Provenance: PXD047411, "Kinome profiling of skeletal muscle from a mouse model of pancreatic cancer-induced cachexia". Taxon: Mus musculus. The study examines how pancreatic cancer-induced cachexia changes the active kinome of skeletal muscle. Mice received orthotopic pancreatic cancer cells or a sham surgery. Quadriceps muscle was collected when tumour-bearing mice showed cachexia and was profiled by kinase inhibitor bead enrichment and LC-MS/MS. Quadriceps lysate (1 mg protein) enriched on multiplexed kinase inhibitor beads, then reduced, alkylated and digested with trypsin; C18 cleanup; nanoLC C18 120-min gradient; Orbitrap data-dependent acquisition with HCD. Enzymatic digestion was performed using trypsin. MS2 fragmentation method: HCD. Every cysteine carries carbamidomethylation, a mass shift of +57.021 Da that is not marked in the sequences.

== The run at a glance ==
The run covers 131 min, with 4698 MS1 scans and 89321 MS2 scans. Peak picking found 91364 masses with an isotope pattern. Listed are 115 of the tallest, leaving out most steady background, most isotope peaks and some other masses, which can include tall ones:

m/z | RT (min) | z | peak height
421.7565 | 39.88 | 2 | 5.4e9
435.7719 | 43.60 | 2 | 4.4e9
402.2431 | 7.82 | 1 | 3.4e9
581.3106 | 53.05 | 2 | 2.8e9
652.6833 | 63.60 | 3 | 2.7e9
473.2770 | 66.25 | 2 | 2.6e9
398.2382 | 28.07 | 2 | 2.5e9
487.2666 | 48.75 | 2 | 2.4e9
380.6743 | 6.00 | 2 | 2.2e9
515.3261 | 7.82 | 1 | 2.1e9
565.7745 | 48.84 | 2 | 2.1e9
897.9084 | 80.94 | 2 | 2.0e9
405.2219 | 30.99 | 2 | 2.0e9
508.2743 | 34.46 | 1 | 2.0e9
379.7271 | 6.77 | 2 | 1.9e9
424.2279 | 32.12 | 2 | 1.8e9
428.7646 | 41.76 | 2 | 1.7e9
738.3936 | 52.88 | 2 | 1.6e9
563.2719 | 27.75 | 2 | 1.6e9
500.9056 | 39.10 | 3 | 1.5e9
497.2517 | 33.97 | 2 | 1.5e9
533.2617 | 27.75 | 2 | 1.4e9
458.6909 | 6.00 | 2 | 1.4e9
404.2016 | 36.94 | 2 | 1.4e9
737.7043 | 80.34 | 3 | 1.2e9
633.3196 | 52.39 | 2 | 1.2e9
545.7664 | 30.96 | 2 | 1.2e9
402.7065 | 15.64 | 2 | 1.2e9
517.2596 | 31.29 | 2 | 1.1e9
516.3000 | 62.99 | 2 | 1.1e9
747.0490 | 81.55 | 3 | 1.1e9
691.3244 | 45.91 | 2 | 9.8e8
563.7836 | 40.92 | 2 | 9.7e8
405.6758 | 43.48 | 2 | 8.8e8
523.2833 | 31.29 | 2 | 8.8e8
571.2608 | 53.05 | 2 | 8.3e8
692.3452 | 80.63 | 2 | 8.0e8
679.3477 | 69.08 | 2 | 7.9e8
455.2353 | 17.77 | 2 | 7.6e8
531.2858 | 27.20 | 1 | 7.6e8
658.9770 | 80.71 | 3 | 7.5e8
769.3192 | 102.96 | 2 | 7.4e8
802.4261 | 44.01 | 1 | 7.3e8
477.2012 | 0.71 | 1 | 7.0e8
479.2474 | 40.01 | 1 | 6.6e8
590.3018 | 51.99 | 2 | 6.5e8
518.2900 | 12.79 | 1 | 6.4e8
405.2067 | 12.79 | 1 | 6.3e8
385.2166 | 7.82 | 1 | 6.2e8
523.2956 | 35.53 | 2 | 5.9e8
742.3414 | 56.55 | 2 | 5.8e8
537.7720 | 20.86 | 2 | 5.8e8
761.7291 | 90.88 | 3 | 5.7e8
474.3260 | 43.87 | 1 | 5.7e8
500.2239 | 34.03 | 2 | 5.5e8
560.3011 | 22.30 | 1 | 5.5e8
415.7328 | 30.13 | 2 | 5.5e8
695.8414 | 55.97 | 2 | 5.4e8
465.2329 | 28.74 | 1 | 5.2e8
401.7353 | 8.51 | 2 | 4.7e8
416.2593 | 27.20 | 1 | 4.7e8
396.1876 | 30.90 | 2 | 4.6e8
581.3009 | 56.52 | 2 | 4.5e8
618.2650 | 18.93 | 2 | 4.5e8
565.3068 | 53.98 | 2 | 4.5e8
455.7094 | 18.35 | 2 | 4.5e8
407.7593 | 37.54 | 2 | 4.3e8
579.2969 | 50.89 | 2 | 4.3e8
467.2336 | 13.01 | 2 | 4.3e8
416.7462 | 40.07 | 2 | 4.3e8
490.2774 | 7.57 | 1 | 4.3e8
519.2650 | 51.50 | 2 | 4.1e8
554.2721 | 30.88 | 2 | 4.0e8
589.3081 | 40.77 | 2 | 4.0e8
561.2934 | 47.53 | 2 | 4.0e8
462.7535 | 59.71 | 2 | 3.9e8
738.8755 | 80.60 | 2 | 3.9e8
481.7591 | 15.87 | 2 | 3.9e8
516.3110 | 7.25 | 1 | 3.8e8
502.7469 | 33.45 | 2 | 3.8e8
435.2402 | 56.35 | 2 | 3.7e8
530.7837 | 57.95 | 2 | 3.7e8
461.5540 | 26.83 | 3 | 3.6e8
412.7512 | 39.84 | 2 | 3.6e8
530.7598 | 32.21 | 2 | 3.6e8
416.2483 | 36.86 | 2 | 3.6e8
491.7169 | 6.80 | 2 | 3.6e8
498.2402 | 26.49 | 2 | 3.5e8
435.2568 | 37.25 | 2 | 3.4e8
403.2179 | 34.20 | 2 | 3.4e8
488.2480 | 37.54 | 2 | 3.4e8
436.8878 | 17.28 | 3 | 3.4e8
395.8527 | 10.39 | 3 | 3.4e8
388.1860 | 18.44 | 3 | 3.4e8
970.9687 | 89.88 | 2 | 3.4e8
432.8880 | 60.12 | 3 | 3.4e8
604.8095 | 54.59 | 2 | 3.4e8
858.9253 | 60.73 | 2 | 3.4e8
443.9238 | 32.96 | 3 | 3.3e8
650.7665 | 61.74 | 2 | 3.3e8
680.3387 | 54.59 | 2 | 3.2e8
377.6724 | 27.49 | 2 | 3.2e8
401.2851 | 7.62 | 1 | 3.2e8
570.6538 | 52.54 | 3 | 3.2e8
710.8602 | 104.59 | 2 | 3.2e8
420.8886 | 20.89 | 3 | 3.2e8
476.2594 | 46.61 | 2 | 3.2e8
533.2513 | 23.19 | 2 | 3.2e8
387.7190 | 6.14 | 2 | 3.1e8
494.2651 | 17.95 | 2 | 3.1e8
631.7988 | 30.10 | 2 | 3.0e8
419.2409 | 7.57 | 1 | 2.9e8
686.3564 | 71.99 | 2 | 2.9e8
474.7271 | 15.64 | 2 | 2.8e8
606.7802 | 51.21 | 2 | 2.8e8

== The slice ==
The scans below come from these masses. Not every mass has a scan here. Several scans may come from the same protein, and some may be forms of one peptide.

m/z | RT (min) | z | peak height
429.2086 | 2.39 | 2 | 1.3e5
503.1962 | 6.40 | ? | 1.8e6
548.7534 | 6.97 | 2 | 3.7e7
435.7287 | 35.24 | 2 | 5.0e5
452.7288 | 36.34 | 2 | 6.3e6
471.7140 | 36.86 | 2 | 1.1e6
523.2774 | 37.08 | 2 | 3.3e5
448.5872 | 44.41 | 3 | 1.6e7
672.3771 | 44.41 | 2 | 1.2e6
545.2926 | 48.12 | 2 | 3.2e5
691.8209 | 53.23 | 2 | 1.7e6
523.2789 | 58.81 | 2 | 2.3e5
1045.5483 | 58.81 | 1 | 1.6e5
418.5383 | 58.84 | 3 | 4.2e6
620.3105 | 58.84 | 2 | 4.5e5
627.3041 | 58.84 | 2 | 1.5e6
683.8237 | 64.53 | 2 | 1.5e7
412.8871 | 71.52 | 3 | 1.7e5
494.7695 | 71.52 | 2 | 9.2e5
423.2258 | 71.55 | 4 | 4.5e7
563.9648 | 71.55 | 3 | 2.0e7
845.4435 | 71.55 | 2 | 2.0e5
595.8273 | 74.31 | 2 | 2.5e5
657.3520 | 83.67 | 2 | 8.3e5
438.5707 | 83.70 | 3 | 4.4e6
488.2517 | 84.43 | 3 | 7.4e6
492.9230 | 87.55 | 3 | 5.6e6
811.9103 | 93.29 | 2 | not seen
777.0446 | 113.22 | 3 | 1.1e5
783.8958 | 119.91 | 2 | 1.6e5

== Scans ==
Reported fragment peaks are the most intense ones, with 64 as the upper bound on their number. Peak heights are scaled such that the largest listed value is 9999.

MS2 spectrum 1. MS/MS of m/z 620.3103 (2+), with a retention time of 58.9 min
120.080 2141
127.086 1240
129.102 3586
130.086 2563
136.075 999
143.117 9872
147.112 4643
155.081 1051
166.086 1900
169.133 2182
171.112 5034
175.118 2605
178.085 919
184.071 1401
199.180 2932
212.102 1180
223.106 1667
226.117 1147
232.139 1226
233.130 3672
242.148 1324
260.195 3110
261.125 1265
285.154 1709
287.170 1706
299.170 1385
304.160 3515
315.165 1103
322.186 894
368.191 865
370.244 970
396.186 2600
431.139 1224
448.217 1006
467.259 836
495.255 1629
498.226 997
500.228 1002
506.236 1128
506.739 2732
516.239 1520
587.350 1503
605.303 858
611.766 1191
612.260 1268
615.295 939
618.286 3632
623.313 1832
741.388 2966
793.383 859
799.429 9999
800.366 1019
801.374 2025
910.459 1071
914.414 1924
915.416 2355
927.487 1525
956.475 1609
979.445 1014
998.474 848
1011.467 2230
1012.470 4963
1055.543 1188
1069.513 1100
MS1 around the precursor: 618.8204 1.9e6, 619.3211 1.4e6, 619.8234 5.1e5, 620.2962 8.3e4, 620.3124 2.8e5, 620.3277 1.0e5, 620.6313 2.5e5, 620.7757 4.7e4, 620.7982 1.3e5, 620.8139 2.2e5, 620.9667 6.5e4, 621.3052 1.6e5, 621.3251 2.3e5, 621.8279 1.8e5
ID: GLAGVENVSELK with an aluminium ion in place of three protons (+23.958 Da); the site is not settled (confidence 40%)
Assignments: y1-H2O (129.10), y1-NH3 (130.09), a2 (143.12), y1 (147.11), b2 (171.11), b3 (242.15), y2 (260.20), b4 (299.17), y9 (998.47), y10 (1069.51)

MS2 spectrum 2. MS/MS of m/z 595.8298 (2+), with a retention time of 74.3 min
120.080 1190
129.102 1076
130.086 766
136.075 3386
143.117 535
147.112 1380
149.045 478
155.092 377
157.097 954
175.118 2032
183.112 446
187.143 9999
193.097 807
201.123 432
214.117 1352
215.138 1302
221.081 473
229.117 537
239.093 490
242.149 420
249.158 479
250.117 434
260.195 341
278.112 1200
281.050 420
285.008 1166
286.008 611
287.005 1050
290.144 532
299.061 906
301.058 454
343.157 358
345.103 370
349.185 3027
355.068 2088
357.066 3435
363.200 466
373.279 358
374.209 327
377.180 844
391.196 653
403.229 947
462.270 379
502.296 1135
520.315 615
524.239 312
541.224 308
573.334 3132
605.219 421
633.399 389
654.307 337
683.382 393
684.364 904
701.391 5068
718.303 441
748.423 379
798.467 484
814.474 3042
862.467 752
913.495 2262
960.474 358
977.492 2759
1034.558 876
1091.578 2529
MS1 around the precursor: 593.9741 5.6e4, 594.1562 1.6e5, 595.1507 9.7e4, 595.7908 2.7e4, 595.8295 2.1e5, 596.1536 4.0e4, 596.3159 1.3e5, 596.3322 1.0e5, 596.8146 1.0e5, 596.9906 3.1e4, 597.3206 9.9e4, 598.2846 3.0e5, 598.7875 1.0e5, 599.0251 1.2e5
ID: VGGYIQAVLDR (confidence 99%)
Assignments: a2 (129.10), immonium Y (136.08), b2 (157.10), y1 (175.12), b3 (214.12), int GGY (278.11), y2 (290.14), a4 (349.19), b4 (377.18), int GGYI (391.20), y3 (403.23), y4 (502.30), y5 (573.33), y6-H2O (683.38), y6-NH3 (684.36), y6 (701.39), y7 (814.47), y9 (1034.56), y10 (1091.58)

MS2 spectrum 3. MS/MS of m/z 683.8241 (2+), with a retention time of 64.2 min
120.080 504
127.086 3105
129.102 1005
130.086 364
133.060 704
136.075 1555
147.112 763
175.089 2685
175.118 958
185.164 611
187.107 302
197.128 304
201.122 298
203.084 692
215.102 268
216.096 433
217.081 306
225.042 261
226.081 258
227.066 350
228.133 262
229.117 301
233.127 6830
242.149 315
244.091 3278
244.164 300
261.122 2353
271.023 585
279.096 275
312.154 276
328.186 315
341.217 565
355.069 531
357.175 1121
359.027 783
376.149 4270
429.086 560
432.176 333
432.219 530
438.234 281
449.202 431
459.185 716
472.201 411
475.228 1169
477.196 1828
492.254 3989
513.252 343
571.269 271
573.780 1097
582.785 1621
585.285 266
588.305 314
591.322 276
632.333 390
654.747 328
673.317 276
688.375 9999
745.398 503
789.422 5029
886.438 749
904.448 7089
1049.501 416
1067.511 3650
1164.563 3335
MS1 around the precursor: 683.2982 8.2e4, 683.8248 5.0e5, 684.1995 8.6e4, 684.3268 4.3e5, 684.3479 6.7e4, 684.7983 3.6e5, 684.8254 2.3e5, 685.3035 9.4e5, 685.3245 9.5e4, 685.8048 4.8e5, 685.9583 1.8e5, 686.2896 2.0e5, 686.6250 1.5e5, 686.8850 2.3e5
ID: AMPYDTPVPGYR (confidence 99%)
Assignments: immonium Y (136.08), a2 (175.09), y1 (175.12), int PV (197.13), b2 (203.08), int DT (217.08), int PY-CO (233.13), int PY (261.12), int YD (279.10), int PYD (376.15), y4-NH3 (475.23), int PYDT (477.20), y4 (492.25), y10-H2O++ (573.78), y10++ (582.79), y5 (591.32), int PYDTPV (673.32), y6 (688.38), y7 (789.42), y8-H2O (886.44), y8 (904.45), y9-H2O (1049.50), y9 (1067.51), y10 (1164.56)

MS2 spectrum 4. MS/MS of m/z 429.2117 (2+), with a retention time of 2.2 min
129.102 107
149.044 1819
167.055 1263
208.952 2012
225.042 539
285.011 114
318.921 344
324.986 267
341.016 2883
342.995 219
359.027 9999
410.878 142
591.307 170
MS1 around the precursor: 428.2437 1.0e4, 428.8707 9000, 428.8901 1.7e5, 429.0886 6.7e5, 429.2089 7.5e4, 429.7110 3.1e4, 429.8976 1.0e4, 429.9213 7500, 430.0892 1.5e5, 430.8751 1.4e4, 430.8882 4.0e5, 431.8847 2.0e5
ID: EHTSQGAK (confidence 60%)
Assignments: y1-H2O (129.10), y6 (591.31)

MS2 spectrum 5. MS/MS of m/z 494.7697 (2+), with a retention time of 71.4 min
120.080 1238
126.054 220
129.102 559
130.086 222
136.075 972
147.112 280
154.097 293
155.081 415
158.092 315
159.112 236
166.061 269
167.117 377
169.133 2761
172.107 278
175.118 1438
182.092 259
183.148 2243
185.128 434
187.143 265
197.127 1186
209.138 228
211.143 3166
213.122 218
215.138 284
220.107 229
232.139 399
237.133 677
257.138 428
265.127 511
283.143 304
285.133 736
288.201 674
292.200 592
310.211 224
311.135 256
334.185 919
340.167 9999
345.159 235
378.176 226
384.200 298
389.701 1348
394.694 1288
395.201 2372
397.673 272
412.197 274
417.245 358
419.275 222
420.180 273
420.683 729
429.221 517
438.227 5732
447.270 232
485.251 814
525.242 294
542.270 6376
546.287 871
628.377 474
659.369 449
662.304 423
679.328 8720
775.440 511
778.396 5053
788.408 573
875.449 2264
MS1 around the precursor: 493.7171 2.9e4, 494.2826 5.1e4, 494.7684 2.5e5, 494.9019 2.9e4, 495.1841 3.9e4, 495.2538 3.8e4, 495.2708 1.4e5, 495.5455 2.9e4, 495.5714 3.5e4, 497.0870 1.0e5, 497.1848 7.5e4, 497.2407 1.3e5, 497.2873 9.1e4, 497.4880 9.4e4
ID: LPVHFYGR (confidence 99%)
Assignments: immonium F (120.08), immonium Y (136.08), y1-NH3 (158.09), int PV-CO (169.13), y1 (175.12), a2 (183.15), int PV (197.13), int VH-CO (209.14), b2 (211.14), y2 (232.14), int VH (237.13), int HF-CO (257.14), int FY-CO (283.14), int HF (285.13), b3-H2O (292.20), b3 (310.21), int FY (311.14), int PVH (334.19), y5++ (340.17), y3-NH3 (378.18), int VHF (384.20), y6++ (389.70), y3 (395.20), a4 (419.28), y7++ (438.23), b4 (447.27), y4-NH3 (525.24), y4 (542.27), y5-NH3 (662.30), y5 (679.33), y6 (778.40), y7 (875.45)

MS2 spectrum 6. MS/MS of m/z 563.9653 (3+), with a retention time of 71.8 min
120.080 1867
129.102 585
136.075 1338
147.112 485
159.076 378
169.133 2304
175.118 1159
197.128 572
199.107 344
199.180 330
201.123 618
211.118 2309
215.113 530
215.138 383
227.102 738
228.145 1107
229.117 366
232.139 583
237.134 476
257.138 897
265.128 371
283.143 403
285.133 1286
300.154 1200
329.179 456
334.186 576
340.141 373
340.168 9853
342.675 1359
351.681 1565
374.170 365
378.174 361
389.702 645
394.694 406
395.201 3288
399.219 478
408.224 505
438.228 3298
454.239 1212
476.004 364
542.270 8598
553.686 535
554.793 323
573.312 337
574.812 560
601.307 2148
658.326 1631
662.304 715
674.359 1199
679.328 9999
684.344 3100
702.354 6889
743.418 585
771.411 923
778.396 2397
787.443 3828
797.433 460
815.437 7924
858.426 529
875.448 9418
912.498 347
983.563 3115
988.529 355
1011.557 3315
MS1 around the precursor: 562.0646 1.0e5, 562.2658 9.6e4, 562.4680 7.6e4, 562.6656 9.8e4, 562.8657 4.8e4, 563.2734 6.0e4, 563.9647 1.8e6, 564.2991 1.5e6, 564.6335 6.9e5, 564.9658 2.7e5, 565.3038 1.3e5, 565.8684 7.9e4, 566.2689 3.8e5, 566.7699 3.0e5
Compared with scan 5, this peptide measures about 701.35 Da heavier. The two peak together, so the shorter may have broken off the longer in the ion source. Recurring here: that scan's y3, y4, y5, y5++, y6, y6++, y7 and y7++. Shifted by that mass: scan 5's b2 to 912.50 (b8 here), b3 to 1011.56 (b9 here).
ID: ARPEFTLPVHFYGR (confidence 99%)
Assignments: immonium F (120.08), immonium Y (136.08), int PV-CO (169.13), y1 (175.12), int PV (197.13), int PE-CO (199.11), b2-NH3 (211.12), y2-NH3 (215.11), int TL (215.14), int PE (227.10), b2 (228.15), y2 (232.14), int VH (237.13), int HF-CO (257.14), int HF (285.13), int PVH (334.19), y5++ (340.17), b6-H2O++ (342.68), b6++ (351.68), int PEF (374.17), y3-NH3 (378.17), y6++ (389.70), y3 (395.20), b7-H2O++ (399.22), b7++ (408.22), y7++ (438.23), b4 (454.24), y4 (542.27), a5 (573.31), b10++ (574.81), b5 (601.31), y5-NH3 (662.30), a6 (674.36), y5 (679.33), b6-H2O (684.34), b6 (702.35), y6 (778.40), a7 (787.44), b7-H2O (797.43), b7 (815.44), y7-NH3 (858.43), y7 (875.45), b8 (912.50), a9 (983.56), y8 (988.53), b9 (1011.56)

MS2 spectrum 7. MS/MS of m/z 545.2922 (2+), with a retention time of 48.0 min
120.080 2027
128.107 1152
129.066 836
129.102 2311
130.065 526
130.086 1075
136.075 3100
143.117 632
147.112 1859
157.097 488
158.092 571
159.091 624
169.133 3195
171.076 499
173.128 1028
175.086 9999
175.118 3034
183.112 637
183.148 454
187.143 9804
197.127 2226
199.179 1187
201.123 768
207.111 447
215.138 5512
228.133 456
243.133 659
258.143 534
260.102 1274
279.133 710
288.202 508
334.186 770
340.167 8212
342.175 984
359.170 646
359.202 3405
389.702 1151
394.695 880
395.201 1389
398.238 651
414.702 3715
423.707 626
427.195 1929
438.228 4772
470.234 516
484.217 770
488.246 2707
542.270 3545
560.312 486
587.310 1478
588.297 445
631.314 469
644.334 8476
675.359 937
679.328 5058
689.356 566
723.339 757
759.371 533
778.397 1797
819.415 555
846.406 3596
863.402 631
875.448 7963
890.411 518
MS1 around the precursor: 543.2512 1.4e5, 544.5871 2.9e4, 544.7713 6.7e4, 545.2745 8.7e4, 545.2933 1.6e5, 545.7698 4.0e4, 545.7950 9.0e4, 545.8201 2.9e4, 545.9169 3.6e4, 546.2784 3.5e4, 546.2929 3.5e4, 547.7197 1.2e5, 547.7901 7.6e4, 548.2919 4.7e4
Compared with scan 5, the neutral mass is about 101.04 Da heavier. Recurring here: scan 5's y3, y4, y5, y5++, y6, y6++, y7 and y7++.
ID: TLPVHFYGR (confidence 99%)
Assignments: immonium F (120.08), immonium Y (136.08), y1-NH3 (158.09), y1 (175.12), a2 (187.14), b2-H2O (197.13), b2 (215.14), int PVH (334.19), y5++ (340.17), y6++ (389.70), y3 (395.20), y7++ (438.23), y4 (542.27), y5 (679.33), y6 (778.40), y7 (875.45)

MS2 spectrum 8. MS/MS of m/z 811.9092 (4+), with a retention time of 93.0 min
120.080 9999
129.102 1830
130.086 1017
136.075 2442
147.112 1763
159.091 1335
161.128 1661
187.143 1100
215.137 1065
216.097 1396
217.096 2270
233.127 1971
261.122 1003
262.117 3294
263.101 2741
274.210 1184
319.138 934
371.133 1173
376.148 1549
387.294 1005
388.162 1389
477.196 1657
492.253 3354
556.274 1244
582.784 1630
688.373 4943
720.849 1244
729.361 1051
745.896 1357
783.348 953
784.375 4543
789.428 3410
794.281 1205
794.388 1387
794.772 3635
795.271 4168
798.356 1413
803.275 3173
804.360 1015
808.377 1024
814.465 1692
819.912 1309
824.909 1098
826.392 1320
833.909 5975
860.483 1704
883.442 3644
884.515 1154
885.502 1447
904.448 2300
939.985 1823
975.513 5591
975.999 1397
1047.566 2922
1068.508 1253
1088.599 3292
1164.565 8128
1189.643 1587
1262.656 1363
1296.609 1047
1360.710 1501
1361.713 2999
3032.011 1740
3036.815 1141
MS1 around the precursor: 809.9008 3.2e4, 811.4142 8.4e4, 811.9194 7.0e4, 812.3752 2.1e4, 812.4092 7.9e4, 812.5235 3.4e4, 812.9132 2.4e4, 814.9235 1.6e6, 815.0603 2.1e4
Against scan 3, this peptide measures about 1877.97 Da heavier. Shared peaks include scan 3's y4, y6, y7, y8, y10 and y10++.
ID: VEHTSQGAKWVDTQVVLAMPYDTPVPGYR (confidence 90%)
Assignments: immonium Y (136.08), immonium W (159.09), int PYD (376.15), int PYDT (477.20), y4 (492.25), b15+++ (556.27), y10++ (582.78), y6 (688.37), b14++ (784.38), y7 (789.43), b15-H2O++ (824.91), b15++ (833.91), b16++ (883.44), y8 (904.45), b17++ (939.99), y10 (1164.57)

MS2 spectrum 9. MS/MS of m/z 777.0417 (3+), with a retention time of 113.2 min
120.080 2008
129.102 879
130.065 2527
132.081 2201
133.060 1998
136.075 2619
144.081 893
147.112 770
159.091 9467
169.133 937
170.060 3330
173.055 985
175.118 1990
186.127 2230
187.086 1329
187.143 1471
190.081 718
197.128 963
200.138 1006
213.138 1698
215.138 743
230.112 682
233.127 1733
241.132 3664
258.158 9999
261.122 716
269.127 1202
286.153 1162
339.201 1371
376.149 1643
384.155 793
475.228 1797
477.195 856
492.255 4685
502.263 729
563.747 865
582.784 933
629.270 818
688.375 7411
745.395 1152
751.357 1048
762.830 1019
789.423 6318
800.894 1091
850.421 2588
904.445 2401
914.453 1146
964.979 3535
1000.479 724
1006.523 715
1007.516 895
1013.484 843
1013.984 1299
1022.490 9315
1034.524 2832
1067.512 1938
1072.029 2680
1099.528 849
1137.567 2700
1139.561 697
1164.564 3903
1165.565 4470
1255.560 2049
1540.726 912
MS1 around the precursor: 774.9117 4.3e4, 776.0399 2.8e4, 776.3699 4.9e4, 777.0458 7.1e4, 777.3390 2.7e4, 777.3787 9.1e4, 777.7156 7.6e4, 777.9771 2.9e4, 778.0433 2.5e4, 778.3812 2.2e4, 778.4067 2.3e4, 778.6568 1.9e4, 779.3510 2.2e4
ID: unassigned

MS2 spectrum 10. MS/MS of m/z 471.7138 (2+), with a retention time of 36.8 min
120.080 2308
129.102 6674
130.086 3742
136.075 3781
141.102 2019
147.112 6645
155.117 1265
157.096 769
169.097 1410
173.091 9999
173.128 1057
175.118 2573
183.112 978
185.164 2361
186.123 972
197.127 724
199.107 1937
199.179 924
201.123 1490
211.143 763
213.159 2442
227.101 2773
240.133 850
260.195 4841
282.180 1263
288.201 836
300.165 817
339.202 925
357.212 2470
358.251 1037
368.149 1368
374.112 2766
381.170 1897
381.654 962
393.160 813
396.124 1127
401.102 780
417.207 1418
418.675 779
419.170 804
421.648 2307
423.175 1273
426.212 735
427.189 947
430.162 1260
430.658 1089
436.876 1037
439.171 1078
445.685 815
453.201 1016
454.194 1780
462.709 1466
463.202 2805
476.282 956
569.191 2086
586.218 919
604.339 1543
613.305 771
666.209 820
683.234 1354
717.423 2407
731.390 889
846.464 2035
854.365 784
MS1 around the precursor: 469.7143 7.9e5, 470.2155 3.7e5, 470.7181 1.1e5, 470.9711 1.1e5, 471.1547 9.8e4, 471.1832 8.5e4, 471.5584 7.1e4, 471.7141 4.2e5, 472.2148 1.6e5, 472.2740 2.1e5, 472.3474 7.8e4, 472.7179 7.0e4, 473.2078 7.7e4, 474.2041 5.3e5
ID: APNDFNLK plus an aluminium ion in place of three protons (+23.958 Da), site not determined (confidence 90%)
Assignments: immonium F (120.08), y1-H2O (129.10), y1-NH3 (130.09), a2 (141.10), y1 (147.11), b2 (169.10), y2 (260.20), y3-NH3 (357.21), int ND[Cation:Al]F (401.10), y7-H2O++ (427.19), parent-H2O++ (462.71), parent-NH3++ (463.20), b5 (569.19), b6-NH3 (666.21), b6 (683.23), y7-NH3 (854.37)

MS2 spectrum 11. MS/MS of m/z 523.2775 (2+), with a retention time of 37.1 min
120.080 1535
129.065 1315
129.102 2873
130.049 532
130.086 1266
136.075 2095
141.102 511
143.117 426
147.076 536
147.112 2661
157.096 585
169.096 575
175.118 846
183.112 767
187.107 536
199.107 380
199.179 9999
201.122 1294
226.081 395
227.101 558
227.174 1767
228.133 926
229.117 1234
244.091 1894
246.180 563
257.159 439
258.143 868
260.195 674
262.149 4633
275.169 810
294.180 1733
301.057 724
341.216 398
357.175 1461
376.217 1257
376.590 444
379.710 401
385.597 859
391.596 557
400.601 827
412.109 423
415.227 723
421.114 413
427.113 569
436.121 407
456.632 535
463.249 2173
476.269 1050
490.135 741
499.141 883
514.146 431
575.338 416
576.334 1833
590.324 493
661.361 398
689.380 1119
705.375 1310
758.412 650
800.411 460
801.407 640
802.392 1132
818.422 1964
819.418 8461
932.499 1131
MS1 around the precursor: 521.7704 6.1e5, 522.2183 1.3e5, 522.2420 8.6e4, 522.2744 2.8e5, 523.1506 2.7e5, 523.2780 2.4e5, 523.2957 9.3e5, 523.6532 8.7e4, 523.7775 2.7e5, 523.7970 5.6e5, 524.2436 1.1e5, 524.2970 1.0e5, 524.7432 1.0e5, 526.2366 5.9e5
ID: AGVENVSELK (confidence 99%)
Assignments: b2 (129.07), y1-H2O (129.10), y1-NH3 (130.09), y1 (147.11), b3 (228.13), y2 (260.20), b4 (357.18), y4 (476.27), y5 (575.34), y6 (689.38), y7-H2O (800.41), y7 (818.42)

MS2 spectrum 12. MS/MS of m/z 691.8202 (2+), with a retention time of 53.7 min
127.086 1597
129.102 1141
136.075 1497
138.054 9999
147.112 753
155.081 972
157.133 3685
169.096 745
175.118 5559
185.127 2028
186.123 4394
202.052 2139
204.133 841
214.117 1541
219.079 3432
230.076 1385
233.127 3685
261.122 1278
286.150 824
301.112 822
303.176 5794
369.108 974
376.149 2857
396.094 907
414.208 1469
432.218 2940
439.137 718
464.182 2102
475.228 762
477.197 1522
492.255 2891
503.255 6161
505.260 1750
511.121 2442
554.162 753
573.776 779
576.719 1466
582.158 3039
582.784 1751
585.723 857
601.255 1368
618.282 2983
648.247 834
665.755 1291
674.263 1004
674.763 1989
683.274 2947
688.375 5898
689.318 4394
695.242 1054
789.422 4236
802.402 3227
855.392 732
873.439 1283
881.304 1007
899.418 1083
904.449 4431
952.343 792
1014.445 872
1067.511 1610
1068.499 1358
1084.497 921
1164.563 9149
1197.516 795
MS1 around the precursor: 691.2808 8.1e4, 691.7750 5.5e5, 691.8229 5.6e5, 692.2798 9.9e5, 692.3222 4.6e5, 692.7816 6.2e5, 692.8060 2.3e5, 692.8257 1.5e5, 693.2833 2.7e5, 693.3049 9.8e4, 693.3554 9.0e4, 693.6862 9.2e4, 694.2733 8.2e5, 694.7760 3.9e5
Relative to scan 3, this peptide measures about 15.99 Da heavier. Shared peaks include scan 3's y1, y4, y6, y7, y8, y9, y10 and y10++. Moved by the same mass: scan 3's b2 to 219.08.
ID: AM[Oxidation]PYDTPVPGYR (confidence 99%)
Assignments: immonium Y (136.08), b2-CH4SO (155.08), y1 (175.12), b2 (219.08), int PYD (376.15), y4-NH3 (475.23), int PYDT (477.20), y4 (492.26), y10-H2O++ (573.78), y10++ (582.78), y6 (688.38), y7 (789.42), y8 (904.45), y9 (1067.51), y10 (1164.56)

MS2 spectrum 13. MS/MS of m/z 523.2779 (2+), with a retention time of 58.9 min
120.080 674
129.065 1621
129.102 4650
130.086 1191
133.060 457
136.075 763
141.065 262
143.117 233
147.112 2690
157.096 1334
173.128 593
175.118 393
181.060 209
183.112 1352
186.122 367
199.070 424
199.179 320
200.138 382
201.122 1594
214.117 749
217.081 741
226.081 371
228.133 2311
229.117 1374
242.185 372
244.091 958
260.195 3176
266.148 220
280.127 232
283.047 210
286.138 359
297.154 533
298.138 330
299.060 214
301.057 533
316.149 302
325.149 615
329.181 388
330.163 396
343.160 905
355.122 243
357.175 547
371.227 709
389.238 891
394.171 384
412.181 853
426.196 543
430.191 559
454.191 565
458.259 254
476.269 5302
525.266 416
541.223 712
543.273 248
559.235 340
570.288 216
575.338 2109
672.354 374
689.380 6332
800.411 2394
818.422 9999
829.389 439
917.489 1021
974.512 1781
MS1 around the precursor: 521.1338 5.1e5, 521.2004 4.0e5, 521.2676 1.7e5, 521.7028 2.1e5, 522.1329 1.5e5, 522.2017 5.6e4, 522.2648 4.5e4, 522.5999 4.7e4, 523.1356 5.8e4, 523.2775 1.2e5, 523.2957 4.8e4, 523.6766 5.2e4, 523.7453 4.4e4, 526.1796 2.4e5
The same precursor as scan 11, but 22 min later. Recurring here: scan 11's b3, b4, y1, y2, y4, y5, y6 and y7.
ID: AGVENVSELK (confidence 99%)
Assignments: b2 (129.07), y1-H2O (129.10), y1-NH3 (130.09), y1 (147.11), int GV (157.10), int NV-CO (186.12), int SE-H2O (199.07), a3 (200.14), int VE-CO (201.12), int NV (214.12), int SE (217.08), int EN-H2O (226.08), b3 (228.13), int VE (229.12), y2-H2O (242.19), int EN (244.09), y2 (260.20), int GVE (286.14), int VSE-H2O (298.14), int VSE (316.15), int VEN-H2O (325.15), a4 (329.18), int SEL (330.16), int VEN (343.16), b4 (357.18), y3-H2O (371.23), y3 (389.24), int ENVS (430.19), b5-NH3 (454.19), y4-H2O (458.26), y4 (476.27), b6 (570.29), y5 (575.34), y6-NH3 (672.35), y6 (689.38), y7-H2O (800.41), y7 (818.42), y8 (917.49), y9 (974.51)

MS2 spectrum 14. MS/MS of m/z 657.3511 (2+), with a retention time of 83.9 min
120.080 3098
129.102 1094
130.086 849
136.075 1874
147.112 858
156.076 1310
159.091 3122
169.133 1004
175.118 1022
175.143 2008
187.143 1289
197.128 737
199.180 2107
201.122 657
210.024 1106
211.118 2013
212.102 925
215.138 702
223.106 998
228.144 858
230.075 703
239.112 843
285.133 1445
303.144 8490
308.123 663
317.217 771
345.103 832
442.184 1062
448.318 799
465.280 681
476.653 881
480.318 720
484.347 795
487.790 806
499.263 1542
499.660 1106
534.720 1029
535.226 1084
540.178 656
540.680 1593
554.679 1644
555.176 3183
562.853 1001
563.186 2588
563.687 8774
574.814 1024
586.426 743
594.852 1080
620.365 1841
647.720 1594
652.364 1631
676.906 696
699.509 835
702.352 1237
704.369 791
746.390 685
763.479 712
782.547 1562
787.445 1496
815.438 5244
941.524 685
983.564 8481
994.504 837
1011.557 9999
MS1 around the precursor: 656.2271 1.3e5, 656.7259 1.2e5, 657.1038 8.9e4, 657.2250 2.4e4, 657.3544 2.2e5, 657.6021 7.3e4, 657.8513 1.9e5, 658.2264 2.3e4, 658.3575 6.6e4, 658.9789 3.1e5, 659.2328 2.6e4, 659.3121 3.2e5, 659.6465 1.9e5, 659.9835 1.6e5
Compared with scan 6, the neutral mass is about 376.19 Da lighter. The peaks in common include scan 6's b2, b6, b7, b9 and b10++. Moved by the same mass: scan 6's y5 to 303.14 (y2 here), y7 to 499.26 (y4 here).
ID: ARPEFTLPVHF (confidence 99%)
Assignments: immonium F (120.08), b2-NH3 (211.12), b2 (228.14), y2-H2O (285.13), y2 (303.14), y4 (499.26), b10++ (574.81), b6 (702.35), a7 (787.45), b7 (815.44), a9 (983.56), b9 (1011.56)

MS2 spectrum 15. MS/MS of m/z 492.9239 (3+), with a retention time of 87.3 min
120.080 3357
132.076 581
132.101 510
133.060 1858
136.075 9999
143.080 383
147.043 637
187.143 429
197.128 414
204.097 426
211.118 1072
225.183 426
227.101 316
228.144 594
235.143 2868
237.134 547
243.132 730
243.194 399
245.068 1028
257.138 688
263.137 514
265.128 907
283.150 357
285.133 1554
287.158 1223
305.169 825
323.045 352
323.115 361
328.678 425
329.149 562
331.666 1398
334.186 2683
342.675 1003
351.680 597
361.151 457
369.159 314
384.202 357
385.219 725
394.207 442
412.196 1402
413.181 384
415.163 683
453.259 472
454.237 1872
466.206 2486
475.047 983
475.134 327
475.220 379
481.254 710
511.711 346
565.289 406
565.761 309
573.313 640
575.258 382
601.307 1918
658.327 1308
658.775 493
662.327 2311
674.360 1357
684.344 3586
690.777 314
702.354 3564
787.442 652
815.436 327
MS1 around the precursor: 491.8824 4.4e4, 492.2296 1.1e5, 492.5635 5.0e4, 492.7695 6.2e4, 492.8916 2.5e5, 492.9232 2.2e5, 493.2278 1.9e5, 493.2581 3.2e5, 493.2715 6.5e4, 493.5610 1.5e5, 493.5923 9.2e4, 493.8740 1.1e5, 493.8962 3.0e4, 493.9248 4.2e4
Against scan 14, the neutral mass is about 163.06 Da heavier. Recurring here: that scan's b2, b6 and b7. Moved by the same mass: scan 14's y2 to 466.21 (y3 here), y4 to 662.33 (y5 here).
ID: ARPEFTLPVHFY (confidence 99%)
Assignments: immonium F (120.08), immonium Y (136.08), int PV (197.13), b2-NH3 (211.12), int PE (227.10), b2 (228.14), int VH (237.13), int HF-CO (257.14), int HF (285.13), y2 (329.15), y5++ (331.67), int PVH (334.19), b6-H2O++ (342.68), b6++ (351.68), int VHF (384.20), b4 (454.24), y3 (466.21), int PVHF (481.25), a5 (573.31), b5 (601.31), y5 (662.33), a6 (674.36), b6-H2O (684.34), b6 (702.35), a7 (787.44), b7 (815.44)

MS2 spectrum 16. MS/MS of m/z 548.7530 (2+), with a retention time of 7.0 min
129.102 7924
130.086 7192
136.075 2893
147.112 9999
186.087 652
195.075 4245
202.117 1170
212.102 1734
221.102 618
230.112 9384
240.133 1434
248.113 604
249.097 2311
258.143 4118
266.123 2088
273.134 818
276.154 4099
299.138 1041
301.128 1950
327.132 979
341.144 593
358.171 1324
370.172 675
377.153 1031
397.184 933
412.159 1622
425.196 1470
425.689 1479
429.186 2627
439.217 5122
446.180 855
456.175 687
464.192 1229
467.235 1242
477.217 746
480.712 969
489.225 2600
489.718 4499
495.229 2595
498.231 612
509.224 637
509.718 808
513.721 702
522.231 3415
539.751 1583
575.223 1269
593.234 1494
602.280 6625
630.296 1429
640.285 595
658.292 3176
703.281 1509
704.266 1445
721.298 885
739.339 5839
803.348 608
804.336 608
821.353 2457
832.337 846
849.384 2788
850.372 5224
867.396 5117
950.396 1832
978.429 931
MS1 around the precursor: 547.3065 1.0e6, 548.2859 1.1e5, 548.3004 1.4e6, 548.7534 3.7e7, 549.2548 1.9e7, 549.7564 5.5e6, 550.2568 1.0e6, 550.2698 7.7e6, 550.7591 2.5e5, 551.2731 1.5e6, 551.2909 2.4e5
ID: TQQHYYEK (confidence 99%)
Assignments: y1-H2O (129.10), y1-NH3 (130.09), immonium Y (136.08), y1 (147.11), a2 (202.12), b2-H2O (212.10), b2 (230.11), y2-H2O (258.14), int QH (266.12), int HY-CO (273.13), y2 (276.15), int YY-CO (299.14), int HY (301.13), int YY (327.13), b3-NH3 (341.14), b3 (358.17), y5++ (370.17), y6-H2O++ (425.20), y6-NH3++ (425.69), int QHY (429.19), y3 (439.22), int YYE (456.18), int HYY (464.19), a4 (467.24), b4-H2O (477.22), y7-H2O++ (489.23), y7-NH3++ (489.72), b4 (495.23), y7++ (498.23), parent-H2O++ (539.75), int HYYE (593.23), y4 (602.28), a5 (630.30), b5-H2O (640.29), b5 (658.29), y5 (739.34), b6-H2O (803.35), b6-NH3 (804.34), b6 (821.35), y6-H2O (849.38), y6-NH3 (850.37), y6 (867.40), b7 (950.40), y7-NH3 (978.43)

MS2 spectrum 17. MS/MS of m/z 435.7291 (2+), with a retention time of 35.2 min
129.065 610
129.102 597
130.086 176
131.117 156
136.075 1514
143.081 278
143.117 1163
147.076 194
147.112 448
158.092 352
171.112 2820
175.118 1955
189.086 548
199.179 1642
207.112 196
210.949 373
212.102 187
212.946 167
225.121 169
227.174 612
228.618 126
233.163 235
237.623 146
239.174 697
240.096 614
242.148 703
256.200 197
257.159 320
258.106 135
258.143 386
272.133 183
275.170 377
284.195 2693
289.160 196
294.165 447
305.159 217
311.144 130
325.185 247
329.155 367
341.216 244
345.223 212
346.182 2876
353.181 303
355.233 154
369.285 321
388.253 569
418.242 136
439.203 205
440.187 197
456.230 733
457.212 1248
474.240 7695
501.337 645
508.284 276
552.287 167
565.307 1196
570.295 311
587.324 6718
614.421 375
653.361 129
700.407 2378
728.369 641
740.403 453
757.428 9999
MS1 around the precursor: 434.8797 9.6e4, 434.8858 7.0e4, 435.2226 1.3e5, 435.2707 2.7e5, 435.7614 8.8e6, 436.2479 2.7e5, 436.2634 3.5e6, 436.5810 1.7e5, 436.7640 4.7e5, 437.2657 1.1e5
ID: AAYGYGIR (confidence 75%)
Assignments: immonium Y (136.08), b2 (143.08), y1-NH3 (158.09), y1 (175.12), y3 (345.22), y4 (508.28), y5 (565.31), y6 (728.37)

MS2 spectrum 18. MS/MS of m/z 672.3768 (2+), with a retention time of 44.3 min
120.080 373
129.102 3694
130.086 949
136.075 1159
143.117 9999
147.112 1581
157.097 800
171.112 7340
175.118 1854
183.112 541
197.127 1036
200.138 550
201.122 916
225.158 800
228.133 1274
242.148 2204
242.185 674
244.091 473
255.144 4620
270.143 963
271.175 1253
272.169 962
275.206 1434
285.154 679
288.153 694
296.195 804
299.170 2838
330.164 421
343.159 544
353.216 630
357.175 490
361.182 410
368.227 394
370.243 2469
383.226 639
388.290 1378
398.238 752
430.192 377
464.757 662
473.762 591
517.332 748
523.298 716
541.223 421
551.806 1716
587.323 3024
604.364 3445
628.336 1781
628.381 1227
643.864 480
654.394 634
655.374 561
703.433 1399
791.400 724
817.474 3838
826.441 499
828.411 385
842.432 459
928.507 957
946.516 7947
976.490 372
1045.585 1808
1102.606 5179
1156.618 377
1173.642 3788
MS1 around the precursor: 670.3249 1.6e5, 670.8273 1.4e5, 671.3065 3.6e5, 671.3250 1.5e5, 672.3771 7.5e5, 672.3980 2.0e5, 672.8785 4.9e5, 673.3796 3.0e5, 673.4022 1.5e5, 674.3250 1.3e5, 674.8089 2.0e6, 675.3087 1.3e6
ID: GLAGVENVSELKK (confidence 99%)
Assignments: y1-H2O (129.10), y1-NH3 (130.09), a2 (143.12), y1 (147.11), int GV (157.10), b2 (171.11), int AGV (228.13), b3 (242.15), int LK (242.19), int EN (244.09), a4 (271.18), y2 (275.21), b4 (299.17), int SEL (330.16), int VEN (343.16), int AGVE (357.18), a5 (370.24), y3 (388.29), b5 (398.24), int ENVS (430.19), y8-H2O++ (464.76), y8++ (473.76), y4 (517.33), y9++ (523.30), y10++ (551.81), y11++ (587.32), y5 (604.36), y12++ (643.86), y6 (703.43), y7 (817.47), y8-H2O (928.51), y8 (946.52), y9 (1045.59), y10 (1102.61), y11-NH3 (1156.62), y11 (1173.64)

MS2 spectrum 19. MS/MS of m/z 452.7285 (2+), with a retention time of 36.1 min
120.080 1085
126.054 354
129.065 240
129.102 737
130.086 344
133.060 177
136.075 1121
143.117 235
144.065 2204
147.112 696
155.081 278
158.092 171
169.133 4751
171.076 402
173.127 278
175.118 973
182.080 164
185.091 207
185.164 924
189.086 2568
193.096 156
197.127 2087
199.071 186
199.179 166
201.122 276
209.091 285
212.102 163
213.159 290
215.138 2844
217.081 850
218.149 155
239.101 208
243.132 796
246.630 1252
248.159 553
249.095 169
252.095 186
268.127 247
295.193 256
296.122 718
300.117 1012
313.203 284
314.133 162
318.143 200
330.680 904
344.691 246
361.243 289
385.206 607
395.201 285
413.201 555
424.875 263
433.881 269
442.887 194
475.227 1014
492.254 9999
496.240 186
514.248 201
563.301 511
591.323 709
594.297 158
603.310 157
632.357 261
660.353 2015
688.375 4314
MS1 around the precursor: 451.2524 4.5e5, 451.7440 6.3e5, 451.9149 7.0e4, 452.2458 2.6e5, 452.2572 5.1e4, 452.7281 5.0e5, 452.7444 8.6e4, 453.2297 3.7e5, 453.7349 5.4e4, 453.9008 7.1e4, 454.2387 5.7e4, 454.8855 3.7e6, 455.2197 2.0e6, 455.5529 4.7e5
Relative to scan 3, the neutral mass is about 462.19 Da lighter. Recurring here: that scan's y1, y4, y5 and y6.
ID: DTPVPGYR (confidence 98%)
Assignments: immonium Y (136.08), int PG (155.08), y1-NH3 (158.09), int PV-CO (169.13), y1 (175.12), a2 (189.09), int PV (197.13), b2-H2O (199.07), b2 (217.08), y4++ (246.63), b3-H2O (296.12), b3 (314.13), int PGY (318.14), y6++ (344.69), a4 (385.21), y3 (395.20), b4 (413.20), y4-NH3 (475.23), y4 (492.25), y5 (591.32), y6 (688.38)

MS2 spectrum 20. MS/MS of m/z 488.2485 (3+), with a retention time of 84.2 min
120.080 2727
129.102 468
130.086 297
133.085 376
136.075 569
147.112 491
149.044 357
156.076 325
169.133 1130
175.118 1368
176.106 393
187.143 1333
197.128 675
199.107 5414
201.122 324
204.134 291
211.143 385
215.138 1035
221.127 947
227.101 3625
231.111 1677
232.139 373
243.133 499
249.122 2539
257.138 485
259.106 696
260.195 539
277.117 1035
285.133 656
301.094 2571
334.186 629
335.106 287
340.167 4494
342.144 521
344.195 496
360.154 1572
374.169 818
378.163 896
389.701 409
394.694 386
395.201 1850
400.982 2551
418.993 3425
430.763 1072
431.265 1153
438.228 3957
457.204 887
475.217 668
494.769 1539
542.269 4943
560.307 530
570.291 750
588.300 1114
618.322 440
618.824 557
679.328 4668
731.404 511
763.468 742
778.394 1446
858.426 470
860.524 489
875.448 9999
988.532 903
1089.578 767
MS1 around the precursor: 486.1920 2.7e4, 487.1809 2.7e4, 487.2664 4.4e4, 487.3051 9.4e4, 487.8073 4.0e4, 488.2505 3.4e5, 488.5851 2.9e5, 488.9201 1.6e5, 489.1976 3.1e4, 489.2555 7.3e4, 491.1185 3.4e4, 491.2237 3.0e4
Compared with scan 6, the neutral mass is about 227.15 Da lighter. The peaks in common include that scan's y4, y5, y5++, y6, y6++, y7, y7++ and y8. Moved by the same mass: that scan's b7 to 588.30 (b5 here).
ID: PEFTLPVHFYGR (confidence 90%)
Assignments: immonium F (120.08), immonium Y (136.08), int PV-CO (169.13), y1 (175.12), int TL-CO (187.14), int PV (197.13), a2 (199.11), int LP (211.14), int TL (215.14), int FT-CO (221.13), b2 (227.10), int FT-H2O (231.11), y2 (232.14), int FT (249.12), int HF-CO (257.14), int EF-H2O (259.11), int EF (277.12), int HF (285.13), int PVH (334.19), y5++ (340.17), int EFT-H2O (360.15), b3 (374.17), int EFT (378.16), y6++ (389.70), y3 (395.20), y7++ (438.23), b4-H2O (457.20), b4 (475.22), y8++ (494.77), y4 (542.27), a5 (560.31), b5-H2O (570.29), b5 (588.30), y10++ (618.82), y5 (679.33), y6 (778.39), y7-NH3 (858.43), y7 (875.45), y8 (988.53), y9 (1089.58)

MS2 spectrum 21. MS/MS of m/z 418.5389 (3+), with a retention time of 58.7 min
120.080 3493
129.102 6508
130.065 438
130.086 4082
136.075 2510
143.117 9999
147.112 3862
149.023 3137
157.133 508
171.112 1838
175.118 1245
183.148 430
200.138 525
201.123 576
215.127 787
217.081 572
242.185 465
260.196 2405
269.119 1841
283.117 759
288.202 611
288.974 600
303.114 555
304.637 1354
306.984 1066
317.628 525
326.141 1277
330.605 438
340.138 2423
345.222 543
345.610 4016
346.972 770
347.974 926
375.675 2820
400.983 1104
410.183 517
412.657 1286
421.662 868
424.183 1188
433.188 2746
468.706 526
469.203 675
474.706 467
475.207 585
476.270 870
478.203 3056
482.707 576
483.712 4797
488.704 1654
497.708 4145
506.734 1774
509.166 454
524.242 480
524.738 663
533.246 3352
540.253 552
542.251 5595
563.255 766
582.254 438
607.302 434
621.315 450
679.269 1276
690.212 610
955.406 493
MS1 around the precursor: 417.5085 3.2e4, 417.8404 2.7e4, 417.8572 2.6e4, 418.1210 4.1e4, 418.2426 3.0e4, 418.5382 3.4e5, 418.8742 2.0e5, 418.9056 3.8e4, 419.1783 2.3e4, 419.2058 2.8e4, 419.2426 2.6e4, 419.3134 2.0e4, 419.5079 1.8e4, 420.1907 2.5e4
Against scan 18, the neutral mass is about 90.14 Da lighter. Recurring here: that scan's b2 and y1. Shifted by that mass, divided by the ion's charge: that scan's y10++ to 506.73 (y9++ here), y11++ to 542.25 (y10++ here).
ID: GLAGVENVSELK, carrying a calcium ion in place of two protons (+37.947 Da) at an undetermined site (confidence 90%)
Assignments: y1-H2O (129.10), y1-NH3 (130.09), a2 (143.12), y1 (147.11), b2 (171.11), y2-H2O (242.19), y2 (260.20), y4 (476.27), y9++ (506.73), y10-H2O++ (533.25), y10++ (542.25), b7 (679.27)

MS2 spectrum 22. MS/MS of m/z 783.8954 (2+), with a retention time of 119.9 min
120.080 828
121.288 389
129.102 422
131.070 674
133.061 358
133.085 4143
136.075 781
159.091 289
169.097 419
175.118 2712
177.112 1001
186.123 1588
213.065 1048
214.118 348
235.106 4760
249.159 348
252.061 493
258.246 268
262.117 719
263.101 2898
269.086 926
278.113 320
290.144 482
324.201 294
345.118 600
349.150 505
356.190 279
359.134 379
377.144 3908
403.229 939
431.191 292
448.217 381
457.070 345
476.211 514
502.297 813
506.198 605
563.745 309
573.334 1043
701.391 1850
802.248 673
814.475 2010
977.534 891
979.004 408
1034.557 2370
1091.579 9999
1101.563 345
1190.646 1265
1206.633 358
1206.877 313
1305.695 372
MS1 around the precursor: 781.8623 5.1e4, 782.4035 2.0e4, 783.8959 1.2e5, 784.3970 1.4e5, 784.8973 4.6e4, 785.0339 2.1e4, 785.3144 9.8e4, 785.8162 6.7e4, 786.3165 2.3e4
Relative to scan 2, the neutral mass is about 376.13 Da heavier. Shared peaks include that scan's y2, y3, y4, y5, y6, y7, y9 and y10.
ID: DFNVGGYIQAVLDR (confidence 99%)
Assignments: immonium F (120.08), immonium Y (136.08), y1 (175.12), int NV-CO (186.12), int NV (214.12), a2 (235.11), int FN (262.12), b2 (263.10), int GGY (278.11), y2 (290.14), a3 (349.15), b3-H2O (359.13), b3 (377.14), y3 (403.23), a4 (448.22), b4 (476.21), y4 (502.30), y5 (573.33), y6 (701.39), y7 (814.48), y8 (977.53), y9 (1034.56), y10 (1091.58), y11 (1190.65)

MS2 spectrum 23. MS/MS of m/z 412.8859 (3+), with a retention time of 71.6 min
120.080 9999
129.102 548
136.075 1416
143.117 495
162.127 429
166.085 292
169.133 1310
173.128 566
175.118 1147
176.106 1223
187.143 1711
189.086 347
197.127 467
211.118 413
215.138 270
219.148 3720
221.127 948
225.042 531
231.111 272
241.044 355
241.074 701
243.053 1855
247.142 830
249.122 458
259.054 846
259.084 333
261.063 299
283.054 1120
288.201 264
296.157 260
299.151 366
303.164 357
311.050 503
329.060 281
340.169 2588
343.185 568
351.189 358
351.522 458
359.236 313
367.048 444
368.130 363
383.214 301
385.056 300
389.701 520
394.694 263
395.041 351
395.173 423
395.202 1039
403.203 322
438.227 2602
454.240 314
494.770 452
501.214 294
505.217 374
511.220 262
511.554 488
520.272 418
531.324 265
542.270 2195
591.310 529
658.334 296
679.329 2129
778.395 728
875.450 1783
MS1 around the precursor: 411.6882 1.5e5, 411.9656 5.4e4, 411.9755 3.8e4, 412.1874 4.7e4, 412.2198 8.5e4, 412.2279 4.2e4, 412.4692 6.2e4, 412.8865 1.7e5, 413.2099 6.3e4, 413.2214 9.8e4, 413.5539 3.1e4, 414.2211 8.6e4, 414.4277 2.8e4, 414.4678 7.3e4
Against scan 7, this peptide measures about 147.07 Da heavier. Recurring here: that scan's y3, y4, y5, y5++, y6, y6++, y7 and y7++.
ID: FTLPVHFYGR (confidence 99%)
Assignments: immonium F (120.08), immonium Y (136.08), int PV-CO (169.13), y1 (175.12), int TL-CO (187.14), int PV (197.13), int TL (215.14), a2 (221.13), b2-H2O (231.11), b2 (249.12), y5++ (340.17), y6++ (389.70), y3 (395.20), y7++ (438.23), y8++ (494.77), int HFYG (505.22), y4 (542.27), y5 (679.33), y6 (778.40), y7 (875.45)

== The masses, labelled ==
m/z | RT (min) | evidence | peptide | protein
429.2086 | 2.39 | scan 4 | EHTSQGAK (uncertain) | Pygm, if the peptide is right
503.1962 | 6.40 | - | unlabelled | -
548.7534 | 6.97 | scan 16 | TQQHYYEK | Pygm
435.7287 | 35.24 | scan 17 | AAYGYGIR (uncertain) | Pygm (or a close relative), if the peptide is right
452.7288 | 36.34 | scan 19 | DTPVPGYR | Pygm
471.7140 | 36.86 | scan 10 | APNDFNLK with an aluminium ion in place of three protons (+23.958 Da) (unlocalised) | Pygm
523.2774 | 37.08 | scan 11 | AGVENVSELK | Pygm
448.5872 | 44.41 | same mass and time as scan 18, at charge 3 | GLAGVENVSELKK | Pygm
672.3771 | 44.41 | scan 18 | GLAGVENVSELKK | Pygm
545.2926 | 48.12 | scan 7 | TLPVHFYGR | Pygm
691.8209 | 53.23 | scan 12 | AM[Oxidation]PYDTPVPGYR | Pygm
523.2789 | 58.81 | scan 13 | AGVENVSELK | Pygm
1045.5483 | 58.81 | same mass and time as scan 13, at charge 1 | AGVENVSELK | Pygm
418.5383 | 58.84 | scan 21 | GLAGVENVSELK + a calcium ion in place of two protons (+37.947 Da) (site open) | Pygm
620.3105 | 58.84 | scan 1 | GLAGVENVSELK plus an aluminium ion in place of three protons (+23.958 Da), site not determined (only a guess) | Pygm, if the peptide is right
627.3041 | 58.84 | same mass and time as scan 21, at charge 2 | GLAGVENVSELK and a calcium ion in place of two protons (+37.947 Da), position not fixed by the fragments | Pygm
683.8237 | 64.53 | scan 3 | AMPYDTPVPGYR | Pygm
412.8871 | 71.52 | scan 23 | FTLPVHFYGR | Pygm
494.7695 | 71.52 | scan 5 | LPVHFYGR | Pygm (or a close relative)
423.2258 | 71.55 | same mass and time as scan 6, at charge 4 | ARPEFTLPVHFYGR | Pygm
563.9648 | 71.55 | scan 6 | ARPEFTLPVHFYGR | Pygm
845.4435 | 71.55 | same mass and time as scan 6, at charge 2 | ARPEFTLPVHFYGR | Pygm
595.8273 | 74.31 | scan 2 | VGGYIQAVLDR | Pygm
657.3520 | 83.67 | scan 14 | ARPEFTLPVHF | Pygm
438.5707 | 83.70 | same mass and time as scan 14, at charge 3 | ARPEFTLPVHF | Pygm
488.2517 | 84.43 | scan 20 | PEFTLPVHFYGR | Pygm
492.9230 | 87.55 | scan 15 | ARPEFTLPVHFY | Pygm
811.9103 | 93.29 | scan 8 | VEHTSQGAKWVDTQVVLAMPYDTPVPGYR | Pygm
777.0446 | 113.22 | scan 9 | unlabelled | -
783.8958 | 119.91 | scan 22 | DFNVGGYIQAVLDR | Pygm

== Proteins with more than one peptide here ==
- Scans 2, 3, 5, 6, 7, 8, 10, 11, 12, 13, 14, 15, 16, 18, 19, 20, 21, 22 and 23: 17 peptides of Glycogen phosphorylase, muscle form (Pygm, Q9WUB3). These scans cover residues 18-30, 71-78, 193-235 and 249-270 of its 842 residues. 1 of the peptides could also come from a close relative. Scans 1, 4 and 17 may belong here too.